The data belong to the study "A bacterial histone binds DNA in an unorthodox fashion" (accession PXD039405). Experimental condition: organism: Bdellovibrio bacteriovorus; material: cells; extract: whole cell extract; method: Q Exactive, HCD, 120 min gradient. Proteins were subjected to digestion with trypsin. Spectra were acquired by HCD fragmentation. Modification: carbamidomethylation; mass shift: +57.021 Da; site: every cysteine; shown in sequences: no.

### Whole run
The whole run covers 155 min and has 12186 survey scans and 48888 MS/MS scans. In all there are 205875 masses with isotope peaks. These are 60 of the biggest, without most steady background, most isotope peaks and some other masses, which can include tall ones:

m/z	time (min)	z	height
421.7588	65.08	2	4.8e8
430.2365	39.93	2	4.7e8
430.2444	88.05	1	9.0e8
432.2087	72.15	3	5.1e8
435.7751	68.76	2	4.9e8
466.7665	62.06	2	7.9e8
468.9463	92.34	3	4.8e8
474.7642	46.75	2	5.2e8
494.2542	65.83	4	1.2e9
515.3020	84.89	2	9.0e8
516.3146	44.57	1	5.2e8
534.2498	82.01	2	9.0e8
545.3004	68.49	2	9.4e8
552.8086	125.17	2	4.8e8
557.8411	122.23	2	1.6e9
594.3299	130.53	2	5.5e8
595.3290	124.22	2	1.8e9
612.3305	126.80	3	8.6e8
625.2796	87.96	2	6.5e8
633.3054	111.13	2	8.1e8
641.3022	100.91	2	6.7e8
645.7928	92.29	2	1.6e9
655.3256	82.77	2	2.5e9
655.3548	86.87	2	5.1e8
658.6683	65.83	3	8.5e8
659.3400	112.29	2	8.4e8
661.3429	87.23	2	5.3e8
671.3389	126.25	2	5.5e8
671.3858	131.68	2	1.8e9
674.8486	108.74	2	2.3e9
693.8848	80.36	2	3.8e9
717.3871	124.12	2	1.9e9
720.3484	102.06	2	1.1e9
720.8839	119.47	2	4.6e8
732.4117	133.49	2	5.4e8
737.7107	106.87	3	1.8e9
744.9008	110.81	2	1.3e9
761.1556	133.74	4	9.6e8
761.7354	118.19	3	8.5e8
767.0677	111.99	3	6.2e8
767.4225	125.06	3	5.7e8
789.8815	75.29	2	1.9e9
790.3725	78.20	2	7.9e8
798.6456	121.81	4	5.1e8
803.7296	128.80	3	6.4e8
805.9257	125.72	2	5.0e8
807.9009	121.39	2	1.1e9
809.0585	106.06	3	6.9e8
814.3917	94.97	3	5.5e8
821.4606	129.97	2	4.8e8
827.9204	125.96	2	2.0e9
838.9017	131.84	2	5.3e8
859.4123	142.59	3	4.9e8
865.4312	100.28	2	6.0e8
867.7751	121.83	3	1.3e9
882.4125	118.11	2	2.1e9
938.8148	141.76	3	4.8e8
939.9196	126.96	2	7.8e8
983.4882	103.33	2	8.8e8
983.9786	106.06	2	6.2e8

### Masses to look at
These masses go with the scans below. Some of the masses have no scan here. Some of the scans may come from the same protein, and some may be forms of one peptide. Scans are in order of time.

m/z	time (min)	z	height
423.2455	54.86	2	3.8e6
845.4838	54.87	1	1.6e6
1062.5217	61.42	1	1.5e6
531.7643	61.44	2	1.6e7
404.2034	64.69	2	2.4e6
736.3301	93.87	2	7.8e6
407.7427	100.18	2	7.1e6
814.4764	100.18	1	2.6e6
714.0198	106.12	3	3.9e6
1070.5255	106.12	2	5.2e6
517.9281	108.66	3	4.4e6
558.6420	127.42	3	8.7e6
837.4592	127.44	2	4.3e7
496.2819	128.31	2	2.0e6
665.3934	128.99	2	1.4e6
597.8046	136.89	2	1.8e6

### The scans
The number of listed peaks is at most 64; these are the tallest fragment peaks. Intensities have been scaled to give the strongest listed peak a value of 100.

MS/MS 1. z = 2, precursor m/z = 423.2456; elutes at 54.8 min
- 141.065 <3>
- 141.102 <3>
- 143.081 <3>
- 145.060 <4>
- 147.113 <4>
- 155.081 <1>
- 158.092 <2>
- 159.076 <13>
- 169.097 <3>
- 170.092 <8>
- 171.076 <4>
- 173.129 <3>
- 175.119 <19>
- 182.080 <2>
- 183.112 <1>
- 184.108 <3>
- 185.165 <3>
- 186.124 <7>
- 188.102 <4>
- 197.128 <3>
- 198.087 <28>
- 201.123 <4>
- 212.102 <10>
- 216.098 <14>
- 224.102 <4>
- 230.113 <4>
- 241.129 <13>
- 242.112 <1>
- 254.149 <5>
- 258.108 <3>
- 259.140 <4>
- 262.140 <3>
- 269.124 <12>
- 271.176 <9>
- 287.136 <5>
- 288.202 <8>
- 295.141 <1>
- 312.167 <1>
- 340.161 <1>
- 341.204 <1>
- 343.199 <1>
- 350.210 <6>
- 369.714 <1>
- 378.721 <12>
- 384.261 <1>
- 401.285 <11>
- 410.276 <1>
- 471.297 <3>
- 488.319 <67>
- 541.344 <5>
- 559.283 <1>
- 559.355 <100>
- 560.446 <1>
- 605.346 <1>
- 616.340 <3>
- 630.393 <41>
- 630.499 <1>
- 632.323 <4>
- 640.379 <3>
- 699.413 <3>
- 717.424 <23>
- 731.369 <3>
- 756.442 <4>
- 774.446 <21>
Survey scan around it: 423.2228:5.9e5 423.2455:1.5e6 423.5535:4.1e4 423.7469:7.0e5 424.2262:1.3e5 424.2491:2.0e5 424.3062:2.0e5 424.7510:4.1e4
Peptide matches:
- AGSAASLIR - 0.99
Annotation: 175.12: y1 | 288.20: y2 | 401.29: y3 | 488.32: y4 | 559.36: y5 | 630.39: y6 | 717.42: y7 | 774.45: y8 | 216.10: b3 | 287.14: b4 | 158.09: y1-17 | 271.18: y2-17 | 384.26: y3-17 | 541.34: y5-18 | 699.41: y7-18 | 350.21: y7-18^2+ | 756.44: y8-18 | 378.72: y8-18^2+ | 198.09: b3-18 | 269.12: b4-18 | 340.16: b5-18 | 188.10: a3 | 259.14: a4 | 141.07: internal-SA-18 | 143.08: internal-AA | 145.06: internal-GS | 159.08: internal-SA | 173.13: internal-SL-28 | 183.11: internal-SL-18 | 201.12: internal-SL | 212.10: internal-SAA-18 | 230.11: internal-SAA | 343.20: internal-AASL

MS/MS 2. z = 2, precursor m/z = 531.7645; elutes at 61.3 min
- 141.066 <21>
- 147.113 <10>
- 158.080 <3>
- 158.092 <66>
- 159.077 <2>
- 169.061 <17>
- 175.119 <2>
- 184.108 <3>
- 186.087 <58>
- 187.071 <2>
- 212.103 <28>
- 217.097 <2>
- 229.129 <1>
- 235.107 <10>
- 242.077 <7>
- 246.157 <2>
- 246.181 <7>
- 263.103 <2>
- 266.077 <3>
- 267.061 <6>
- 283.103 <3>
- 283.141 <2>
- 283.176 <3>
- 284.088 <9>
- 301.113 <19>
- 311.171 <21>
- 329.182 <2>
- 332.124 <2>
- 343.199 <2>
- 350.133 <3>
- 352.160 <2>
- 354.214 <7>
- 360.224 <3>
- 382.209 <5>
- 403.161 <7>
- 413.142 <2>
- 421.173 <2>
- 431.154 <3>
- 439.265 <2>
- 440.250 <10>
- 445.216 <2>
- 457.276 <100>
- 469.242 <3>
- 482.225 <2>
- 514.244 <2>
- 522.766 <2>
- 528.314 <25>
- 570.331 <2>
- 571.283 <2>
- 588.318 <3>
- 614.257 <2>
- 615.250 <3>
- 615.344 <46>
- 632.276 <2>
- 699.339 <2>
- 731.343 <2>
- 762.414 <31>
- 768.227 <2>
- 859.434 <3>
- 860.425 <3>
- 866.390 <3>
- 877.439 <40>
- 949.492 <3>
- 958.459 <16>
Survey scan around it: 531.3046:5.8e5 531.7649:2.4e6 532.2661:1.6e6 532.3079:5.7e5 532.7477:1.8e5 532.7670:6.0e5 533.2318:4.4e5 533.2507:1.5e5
Peptide matches:
- NADFSAPNVK - 0.99
Annotation: 147.11: y1 | 246.18: y2 | 360.22: y3 | 457.28: y4 | 528.31: y5 | 615.34: y6 | 762.41: y7 | 877.44: y8 | 186.09: b2 | 301.11: b3 | 343.20: y3-17 | 439.27: y4-18 | 440.25: y4-17 | 859.43: y8-18 | 169.06: b2-17 | 283.10: b3-18 | 284.09: b3-17 | 431.15: b4-17 | 158.09: a2 | 141.07: internal-SA-18 | 159.08: internal-SA | 184.11: internal-PN-28 | 187.07: internal-AD | 212.10: internal-PN | 217.10: internal-FS-18 | 235.11: internal-FS | 263.10: internal-DF | 283.14: internal-APN | 311.17: internal-PNV | 332.12: internal-DFS-18 | 350.13: internal-DFS | 382.21: internal-APNV | 421.17: internal-ADFS

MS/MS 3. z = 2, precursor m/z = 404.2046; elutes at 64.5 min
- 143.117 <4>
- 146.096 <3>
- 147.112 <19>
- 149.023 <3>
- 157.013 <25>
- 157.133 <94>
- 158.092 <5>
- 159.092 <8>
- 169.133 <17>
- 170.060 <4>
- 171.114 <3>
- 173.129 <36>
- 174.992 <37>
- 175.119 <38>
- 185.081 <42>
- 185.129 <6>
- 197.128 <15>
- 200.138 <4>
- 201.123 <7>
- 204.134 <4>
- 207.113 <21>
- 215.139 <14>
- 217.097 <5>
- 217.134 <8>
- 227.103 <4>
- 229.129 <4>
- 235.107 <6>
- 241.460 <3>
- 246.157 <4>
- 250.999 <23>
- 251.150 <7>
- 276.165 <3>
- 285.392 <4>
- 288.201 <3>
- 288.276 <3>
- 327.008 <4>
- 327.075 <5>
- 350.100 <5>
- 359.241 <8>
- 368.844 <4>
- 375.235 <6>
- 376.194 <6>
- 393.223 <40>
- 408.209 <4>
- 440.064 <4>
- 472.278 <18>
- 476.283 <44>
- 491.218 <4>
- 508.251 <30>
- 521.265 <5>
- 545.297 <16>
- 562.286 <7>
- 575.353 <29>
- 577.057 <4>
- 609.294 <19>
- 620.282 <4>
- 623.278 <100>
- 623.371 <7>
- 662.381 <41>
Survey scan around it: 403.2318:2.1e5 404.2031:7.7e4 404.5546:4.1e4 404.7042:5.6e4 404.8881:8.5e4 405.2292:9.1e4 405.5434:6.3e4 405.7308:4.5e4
Peptide matches:
- AIDDFAR - 0.90
Annotation: 175.12: y1 | 246.16: y2 | 393.22: y3 | 508.25: y4 | 623.28: y5 | 185.13: b2 | 158.09: y1-17 | 229.13: y2-17 | 376.19: y3-17 | 157.13: a2

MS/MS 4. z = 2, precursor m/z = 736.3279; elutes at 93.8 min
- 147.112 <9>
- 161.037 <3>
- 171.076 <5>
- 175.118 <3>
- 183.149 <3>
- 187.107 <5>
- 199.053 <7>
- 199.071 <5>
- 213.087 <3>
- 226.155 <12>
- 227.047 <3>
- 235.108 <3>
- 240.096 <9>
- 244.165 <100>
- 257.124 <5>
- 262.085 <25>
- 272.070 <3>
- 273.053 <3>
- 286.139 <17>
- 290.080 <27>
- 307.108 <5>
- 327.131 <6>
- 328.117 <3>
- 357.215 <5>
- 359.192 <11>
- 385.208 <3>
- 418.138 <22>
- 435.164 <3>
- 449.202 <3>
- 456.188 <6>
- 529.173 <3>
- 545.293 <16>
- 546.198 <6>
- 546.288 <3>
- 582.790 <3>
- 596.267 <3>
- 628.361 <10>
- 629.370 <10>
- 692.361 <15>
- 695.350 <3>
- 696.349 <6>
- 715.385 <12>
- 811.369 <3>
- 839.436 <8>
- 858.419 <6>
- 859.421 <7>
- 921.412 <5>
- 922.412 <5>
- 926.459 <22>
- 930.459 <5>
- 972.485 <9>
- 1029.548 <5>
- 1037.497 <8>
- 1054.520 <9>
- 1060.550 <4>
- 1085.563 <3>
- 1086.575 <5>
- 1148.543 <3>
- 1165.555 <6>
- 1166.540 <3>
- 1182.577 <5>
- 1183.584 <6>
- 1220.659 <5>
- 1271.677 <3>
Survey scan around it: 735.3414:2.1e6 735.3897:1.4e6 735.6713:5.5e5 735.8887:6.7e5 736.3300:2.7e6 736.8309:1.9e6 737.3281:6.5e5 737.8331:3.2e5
Peptide matches:
- CEQQSFFSVDPK - 0.99
Annotation: 147.11: y1 | 244.17: y2 | 359.19: y3 | 545.29: y5 | 692.36: y6 | 839.44: y7 | 926.46: y8 | 1054.52: y9 | 1182.58: y10 | 290.08: b2 | 418.14: b3 | 546.20: b4 | 226.16: y2-18 | 1037.50: y9-17 | 1165.56: y10-17 | 582.79: y10-18^2+ | 272.07: b2-18 | 529.17: b4-17 | 262.09: a2 | 187.11: internal-SV | 213.09: internal-DP | 235.11: internal-SF | 257.12: internal-QQ | 449.20: internal-FSVD | 1183.58: y10 M+1

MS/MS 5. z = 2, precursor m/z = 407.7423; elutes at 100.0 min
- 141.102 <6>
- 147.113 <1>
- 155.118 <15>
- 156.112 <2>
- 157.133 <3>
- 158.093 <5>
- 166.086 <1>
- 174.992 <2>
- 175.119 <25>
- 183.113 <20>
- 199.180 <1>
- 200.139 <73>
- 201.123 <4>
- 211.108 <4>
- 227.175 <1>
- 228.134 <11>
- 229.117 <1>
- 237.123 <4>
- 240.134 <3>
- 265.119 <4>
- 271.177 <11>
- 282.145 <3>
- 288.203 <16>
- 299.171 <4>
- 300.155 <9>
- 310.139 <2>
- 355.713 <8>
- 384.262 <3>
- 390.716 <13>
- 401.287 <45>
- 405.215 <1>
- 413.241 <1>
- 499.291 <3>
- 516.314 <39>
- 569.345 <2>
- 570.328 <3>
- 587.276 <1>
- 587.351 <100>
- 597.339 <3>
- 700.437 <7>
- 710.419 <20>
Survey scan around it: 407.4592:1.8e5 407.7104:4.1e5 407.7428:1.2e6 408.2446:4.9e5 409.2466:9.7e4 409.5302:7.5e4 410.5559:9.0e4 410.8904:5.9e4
Peptide matches:
- NLADILR - 0.99
Annotation: 175.12: y1 | 288.20: y2 | 401.29: y3 | 516.31: y4 | 587.35: y5 | 700.44: y6 | 228.13: b2 | 299.17: b3 | 158.09: y1-17 | 384.26: y3-17 | 499.29: y4-17 | 569.35: y5-18 | 570.33: y5-17 | 211.11: b2-17 | 282.15: b3-17 | 200.14: a2 | 271.18: a3 | 199.18: internal-IL-28 | 201.12: internal-DI-28 | 227.18: internal-IL | 229.12: internal-DI | 300.16: internal-LAD | 413.24: internal-LADI

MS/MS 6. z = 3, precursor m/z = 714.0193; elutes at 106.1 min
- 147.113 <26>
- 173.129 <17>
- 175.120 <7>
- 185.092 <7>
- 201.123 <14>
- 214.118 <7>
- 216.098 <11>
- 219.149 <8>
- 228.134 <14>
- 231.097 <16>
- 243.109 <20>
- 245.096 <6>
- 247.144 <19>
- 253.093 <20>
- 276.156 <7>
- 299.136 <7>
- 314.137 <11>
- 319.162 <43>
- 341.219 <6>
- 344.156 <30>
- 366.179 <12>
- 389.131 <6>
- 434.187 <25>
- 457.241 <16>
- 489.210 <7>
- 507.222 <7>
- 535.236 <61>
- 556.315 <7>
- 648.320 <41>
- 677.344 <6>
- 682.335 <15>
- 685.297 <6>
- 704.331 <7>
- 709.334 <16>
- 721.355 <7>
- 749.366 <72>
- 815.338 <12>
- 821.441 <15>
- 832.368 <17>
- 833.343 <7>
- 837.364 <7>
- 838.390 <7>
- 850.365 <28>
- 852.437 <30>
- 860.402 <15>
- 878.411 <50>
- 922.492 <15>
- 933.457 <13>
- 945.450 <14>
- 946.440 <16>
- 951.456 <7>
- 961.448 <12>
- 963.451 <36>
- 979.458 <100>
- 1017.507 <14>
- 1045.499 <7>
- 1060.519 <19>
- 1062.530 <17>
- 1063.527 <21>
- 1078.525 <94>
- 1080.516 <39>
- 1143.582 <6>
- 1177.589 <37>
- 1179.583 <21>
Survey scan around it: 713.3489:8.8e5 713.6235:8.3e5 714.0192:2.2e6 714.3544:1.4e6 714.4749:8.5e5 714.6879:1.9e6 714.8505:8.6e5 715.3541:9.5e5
Peptide matches:
- GGQTYSQQLVVTETLTDGDK - 0.99
Annotation: 147.11: y1 | 319.16: y3 | 434.19: y4 | 535.24: y5 | 648.32: y6 | 749.37: y7 | 878.41: y8 | 979.46: y9 | 1078.53: y10 | 1177.59: y11 | 243.11: b3 | 344.16: b4 | 507.22: b5 | 850.37: b8 | 963.45: b9 | 1062.53: b10 | 366.18: y7-18^2+ | 860.40: y8-18 | 961.45: y9-18 | 1060.52: y10-18 | 489.21: b5-18 | 832.37: b8-18 | 833.34: b8-17 | 945.45: b9-18 | 1045.50: b10-17 | 1143.58: b11-18 | 173.13: internal-VT-28 | 201.12: internal-VT | 216.10: internal-SQ | 231.10: internal-TE | 341.22: internal-QLV | 389.13: internal-TDGD | 457.24: internal-SQQL | 1063.53: b10 M+1

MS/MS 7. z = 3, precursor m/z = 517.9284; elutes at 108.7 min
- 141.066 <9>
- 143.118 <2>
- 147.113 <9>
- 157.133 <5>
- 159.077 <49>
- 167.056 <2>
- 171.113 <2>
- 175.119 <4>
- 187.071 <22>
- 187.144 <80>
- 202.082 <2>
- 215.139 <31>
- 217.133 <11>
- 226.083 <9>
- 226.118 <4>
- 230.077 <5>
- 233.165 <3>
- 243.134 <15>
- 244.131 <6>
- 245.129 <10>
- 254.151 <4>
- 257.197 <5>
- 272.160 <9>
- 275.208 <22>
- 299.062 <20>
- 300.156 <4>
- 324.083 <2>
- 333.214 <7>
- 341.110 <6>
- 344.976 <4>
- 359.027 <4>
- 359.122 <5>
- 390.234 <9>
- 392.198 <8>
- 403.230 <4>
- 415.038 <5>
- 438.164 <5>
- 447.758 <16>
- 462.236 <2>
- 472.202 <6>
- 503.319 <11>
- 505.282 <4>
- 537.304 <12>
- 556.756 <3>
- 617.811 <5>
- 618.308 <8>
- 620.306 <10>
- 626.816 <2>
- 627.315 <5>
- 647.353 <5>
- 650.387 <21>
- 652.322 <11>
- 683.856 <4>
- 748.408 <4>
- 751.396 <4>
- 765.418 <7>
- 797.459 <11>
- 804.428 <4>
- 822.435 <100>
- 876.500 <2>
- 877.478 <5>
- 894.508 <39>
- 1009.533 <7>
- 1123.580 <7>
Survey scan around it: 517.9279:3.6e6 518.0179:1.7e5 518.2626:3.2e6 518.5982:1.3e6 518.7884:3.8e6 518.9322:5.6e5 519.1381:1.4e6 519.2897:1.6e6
Peptide matches:
- DALENDPFFLDKK - 0.99
Annotation: 147.11: y1 | 275.21: y2 | 390.23: y3 | 503.32: y4 | 650.39: y5 | 797.46: y6 | 894.51: y7 | 447.76: y7^2+ | 1009.53: y8 | 1123.58: y9 | 626.82: y10^2+ | 187.07: b2 | 300.16: b3 | 257.20: y2-18 | 876.50: y7-18 | 877.48: y7-17 | 617.81: y10-18^2+ | 159.08: a2 | 272.16: a3 | 341.11: internal-END-18 | 359.12: internal-END | 392.20: internal-PFF | 472.20: internal-LEND | 505.28: internal-PFFL | 620.31: internal-PFFLD | 748.41: internal-PFFLDK
Apparently also in the isolation window: TLGLDGFSVK (2+), giving 215.14: b2 | 333.21: y3 | 537.30: y5 | 765.42: y7 | 822.44: y8

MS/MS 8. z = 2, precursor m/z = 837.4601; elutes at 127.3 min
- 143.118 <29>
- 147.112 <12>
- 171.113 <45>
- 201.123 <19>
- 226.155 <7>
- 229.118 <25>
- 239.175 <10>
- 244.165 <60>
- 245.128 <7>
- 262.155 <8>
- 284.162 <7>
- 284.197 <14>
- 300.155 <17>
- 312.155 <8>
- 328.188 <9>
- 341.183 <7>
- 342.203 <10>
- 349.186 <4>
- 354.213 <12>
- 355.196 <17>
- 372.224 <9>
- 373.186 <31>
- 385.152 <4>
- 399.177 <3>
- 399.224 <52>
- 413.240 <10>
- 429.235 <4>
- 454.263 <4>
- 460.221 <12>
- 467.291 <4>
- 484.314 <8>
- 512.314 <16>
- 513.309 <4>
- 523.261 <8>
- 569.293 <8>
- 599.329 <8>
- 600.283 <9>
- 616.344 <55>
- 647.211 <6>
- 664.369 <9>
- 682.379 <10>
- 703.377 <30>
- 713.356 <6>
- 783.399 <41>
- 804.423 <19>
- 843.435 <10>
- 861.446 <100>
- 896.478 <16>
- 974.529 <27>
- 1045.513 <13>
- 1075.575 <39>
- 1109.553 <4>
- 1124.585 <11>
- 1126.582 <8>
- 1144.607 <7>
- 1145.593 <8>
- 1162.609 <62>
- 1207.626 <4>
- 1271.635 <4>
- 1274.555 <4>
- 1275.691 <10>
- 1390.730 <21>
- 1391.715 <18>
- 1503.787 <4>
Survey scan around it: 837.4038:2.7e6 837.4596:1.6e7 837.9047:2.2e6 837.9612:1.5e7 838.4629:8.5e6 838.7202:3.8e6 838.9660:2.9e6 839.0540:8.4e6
Peptide matches:
- AVIDLSTLGTSPFQPK - 0.99
Annotation: 147.11: y1 | 244.17: y2 | 372.22: y3 | 616.34: y5 | 703.38: y6 | 804.42: y7 | 861.45: y8 | 974.53: y9 | 1075.58: y10 | 1162.61: y11 | 1275.69: y12 | 1390.73: y13 | 171.11: b2 | 284.20: b3 | 399.22: b4 | 226.16: y2-18 | 354.21: y3-18 | 355.20: y3-17 | 843.44: y8-18 | 1144.61: y11-18 | 1145.59: y11-17 | 682.38: b7-18 | 143.12: a2 | 201.12: internal-LS | 229.12: internal-ID | 245.13: internal-PF | 328.19: internal-VID | 342.20: internal-IDL | 373.19: internal-PFQ | 429.24: internal-IDLS | 460.22: internal-SPFQ

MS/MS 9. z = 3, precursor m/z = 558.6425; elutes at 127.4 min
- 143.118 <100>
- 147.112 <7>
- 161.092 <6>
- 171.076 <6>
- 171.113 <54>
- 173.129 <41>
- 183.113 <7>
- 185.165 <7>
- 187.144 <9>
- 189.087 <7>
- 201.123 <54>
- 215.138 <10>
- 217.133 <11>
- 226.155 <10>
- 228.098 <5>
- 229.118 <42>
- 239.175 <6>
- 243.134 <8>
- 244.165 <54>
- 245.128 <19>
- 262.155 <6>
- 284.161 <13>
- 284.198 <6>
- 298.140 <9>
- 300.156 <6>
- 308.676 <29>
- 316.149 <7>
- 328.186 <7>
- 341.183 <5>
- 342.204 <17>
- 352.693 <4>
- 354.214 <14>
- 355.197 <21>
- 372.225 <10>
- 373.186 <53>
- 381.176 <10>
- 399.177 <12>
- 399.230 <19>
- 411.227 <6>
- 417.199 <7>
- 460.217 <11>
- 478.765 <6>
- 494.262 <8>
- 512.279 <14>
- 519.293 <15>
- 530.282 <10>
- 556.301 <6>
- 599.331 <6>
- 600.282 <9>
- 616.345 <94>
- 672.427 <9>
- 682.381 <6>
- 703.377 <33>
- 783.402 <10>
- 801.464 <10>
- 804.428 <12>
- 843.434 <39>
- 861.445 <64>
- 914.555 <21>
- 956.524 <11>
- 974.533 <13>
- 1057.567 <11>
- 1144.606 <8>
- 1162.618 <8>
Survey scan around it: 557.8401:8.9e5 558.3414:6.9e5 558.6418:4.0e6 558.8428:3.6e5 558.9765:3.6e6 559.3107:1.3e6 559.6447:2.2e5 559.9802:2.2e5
Same neutral mass as scan 8, at another charge and at about the same time. Shared peaks include that scan's y2, y3, y5, y6, y7, y8, y9 and y11.
Peptide matches:
- AVIDLSTLGTSPFQPK - 0.99
Annotation: 147.11: y1 | 244.17: y2 | 372.23: y3 | 519.29: y4 | 616.35: y5 | 308.68: y5^2+ | 703.38: y6 | 804.43: y7 | 861.45: y8 | 974.53: y9 | 1162.62: y11 | 171.11: b2 | 284.20: b3 | 399.23: b4 | 599.33: b6 | 226.16: y2-18 | 354.21: y3-18 | 355.20: y3-17 | 843.43: y8-18 | 956.52: y9-18 | 478.77: y9-18^2+ | 1057.57: y10-18 | 1144.61: y11-18 | 682.38: b7-18 | 143.12: a2 | 161.09: internal-ST-28 | 171.08: internal-ST-18 | 173.13: internal-LS-28 | 183.11: internal-LS-18 | 187.14: internal-TL-28 | 189.09: internal-ST | 201.12: internal-LS | 215.14: internal-TL | 217.13: internal-PF-28 | 229.12: internal-ID | 245.13: internal-PF | 298.14: internal-DLS-18 | 316.15: internal-DLS | 328.19: internal-VID | 342.20: internal-IDL | 373.19: internal-PFQ | 417.20: internal-DLST | 460.22: internal-SPFQ

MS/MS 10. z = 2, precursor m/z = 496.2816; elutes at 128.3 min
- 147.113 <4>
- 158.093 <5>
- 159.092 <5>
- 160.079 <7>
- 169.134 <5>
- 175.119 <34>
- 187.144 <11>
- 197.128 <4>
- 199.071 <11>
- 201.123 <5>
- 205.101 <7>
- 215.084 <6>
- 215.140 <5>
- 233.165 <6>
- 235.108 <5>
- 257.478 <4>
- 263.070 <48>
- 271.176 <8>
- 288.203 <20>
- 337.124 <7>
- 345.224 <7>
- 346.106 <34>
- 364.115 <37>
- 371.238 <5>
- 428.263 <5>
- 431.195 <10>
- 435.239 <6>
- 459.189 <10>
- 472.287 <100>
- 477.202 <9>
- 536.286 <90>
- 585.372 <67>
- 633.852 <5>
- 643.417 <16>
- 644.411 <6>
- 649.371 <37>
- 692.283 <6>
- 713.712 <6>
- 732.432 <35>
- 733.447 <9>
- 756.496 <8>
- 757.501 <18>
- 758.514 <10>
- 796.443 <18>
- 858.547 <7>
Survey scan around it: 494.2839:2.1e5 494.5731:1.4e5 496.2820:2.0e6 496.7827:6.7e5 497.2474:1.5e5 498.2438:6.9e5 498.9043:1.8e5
Peptide matches: no reliable match

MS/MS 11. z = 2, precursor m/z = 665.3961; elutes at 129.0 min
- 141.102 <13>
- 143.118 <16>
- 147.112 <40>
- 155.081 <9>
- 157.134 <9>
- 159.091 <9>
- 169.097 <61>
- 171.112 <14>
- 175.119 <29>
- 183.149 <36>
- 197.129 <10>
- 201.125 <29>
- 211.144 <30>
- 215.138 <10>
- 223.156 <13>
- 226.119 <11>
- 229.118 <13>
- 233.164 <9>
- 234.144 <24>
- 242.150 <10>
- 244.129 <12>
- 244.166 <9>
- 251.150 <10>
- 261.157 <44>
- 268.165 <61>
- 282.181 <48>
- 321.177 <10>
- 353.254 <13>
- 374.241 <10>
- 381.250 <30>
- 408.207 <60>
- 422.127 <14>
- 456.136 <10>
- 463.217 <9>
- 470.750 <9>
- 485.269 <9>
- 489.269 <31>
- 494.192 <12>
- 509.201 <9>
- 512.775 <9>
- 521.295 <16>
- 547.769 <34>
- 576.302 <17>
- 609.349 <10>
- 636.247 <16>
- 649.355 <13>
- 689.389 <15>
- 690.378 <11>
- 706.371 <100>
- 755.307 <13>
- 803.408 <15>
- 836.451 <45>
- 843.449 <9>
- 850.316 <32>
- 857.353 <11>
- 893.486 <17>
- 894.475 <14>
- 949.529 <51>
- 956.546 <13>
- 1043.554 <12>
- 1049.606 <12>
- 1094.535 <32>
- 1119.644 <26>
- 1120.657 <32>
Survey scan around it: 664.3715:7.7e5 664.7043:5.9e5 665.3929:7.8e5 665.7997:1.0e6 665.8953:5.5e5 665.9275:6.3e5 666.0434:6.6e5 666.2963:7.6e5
Peptide matches:
- LPAVLFSIDINK - 0.90
Annotation: 147.11: y1 | 261.16: y2 | 374.24: y3 | 489.27: y4 | 689.39: y6 | 836.45: y7 | 949.53: y8 | 1119.64: y10 | 211.14: b2 | 282.18: b3 | 381.25: b4 | 956.55: b9 | 244.13: y2-17 | 183.15: a2 | 353.25: a4 | 268.17: internal-PAV | 463.22: internal-FSID | 1120.66: y10 M+1

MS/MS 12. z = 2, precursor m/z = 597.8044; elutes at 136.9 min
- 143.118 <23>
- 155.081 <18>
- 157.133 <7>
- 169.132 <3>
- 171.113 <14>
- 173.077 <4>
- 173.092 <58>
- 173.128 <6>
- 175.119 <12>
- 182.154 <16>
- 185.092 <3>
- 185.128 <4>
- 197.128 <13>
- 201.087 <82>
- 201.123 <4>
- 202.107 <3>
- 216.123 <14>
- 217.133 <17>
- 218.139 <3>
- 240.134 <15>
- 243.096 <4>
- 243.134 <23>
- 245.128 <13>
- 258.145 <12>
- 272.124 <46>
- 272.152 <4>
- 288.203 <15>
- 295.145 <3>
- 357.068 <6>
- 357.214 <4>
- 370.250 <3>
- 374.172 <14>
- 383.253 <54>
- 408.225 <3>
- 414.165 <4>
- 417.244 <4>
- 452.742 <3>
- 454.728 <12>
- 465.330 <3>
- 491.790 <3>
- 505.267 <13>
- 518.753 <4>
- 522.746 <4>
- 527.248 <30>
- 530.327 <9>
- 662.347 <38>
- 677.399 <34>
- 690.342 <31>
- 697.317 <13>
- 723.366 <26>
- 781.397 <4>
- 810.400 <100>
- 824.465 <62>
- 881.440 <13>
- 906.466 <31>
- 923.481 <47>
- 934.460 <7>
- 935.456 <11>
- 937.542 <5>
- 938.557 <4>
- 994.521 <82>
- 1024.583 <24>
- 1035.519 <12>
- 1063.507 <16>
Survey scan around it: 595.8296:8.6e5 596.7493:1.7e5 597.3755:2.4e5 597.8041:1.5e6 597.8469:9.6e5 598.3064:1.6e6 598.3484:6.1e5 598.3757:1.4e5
Peptide matches: no peptide assigned
Several fragments fit a peptide of similar m/z: GLSLFFLELR (2+), giving 171.11: b2 | 175.12: y1 | 258.15: b3 | 288.20: y2 | 417.24: y3 | 530.33: y4 | 677.40: y5 | 824.47: y6 | 1024.58: y8

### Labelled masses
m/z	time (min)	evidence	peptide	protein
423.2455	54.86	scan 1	AGSAASLIR	top6A
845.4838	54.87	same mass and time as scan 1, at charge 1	AGSAASLIR	top6A
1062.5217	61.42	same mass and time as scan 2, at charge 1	NADFSAPNVK	top6A
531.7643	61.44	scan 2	NADFSAPNVK	top6A
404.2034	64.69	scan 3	AIDDFAR	pilO
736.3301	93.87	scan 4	CEQQSFFSVDPK	top6A
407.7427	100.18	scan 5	NLADILR	top6A
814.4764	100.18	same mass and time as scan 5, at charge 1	NLADILR	top6A
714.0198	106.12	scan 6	GGQTYSQQLVVTETLTDGDK	top6A
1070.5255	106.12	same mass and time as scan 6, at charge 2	GGQTYSQQLVVTETLTDGDK	top6A
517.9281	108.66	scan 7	DALENDPFFLDKK	top6A
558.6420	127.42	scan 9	AVIDLSTLGTSPFQPK	top6A
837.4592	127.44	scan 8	AVIDLSTLGTSPFQPK	top6A
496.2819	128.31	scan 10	no label	-
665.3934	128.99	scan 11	LPAVLFSIDINK	pilO
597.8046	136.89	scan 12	no label	-

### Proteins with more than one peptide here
- Scans 1, 2, 4, 5, 6, 7, 8 and 9: 7 peptides of DNA topoisomerase (ATP-hydrolyzing) (top6A, Q6MJB7). These scans cover residues 151-186, 274-292, 327-339, 342-348 and 357-368 of its 387 residues.
- Scans 3 and 11: 2 peptides of Pilus assembly protein PilO (pilO, Q6MPI8). These scans cover residues 87-105 of its 197 residues.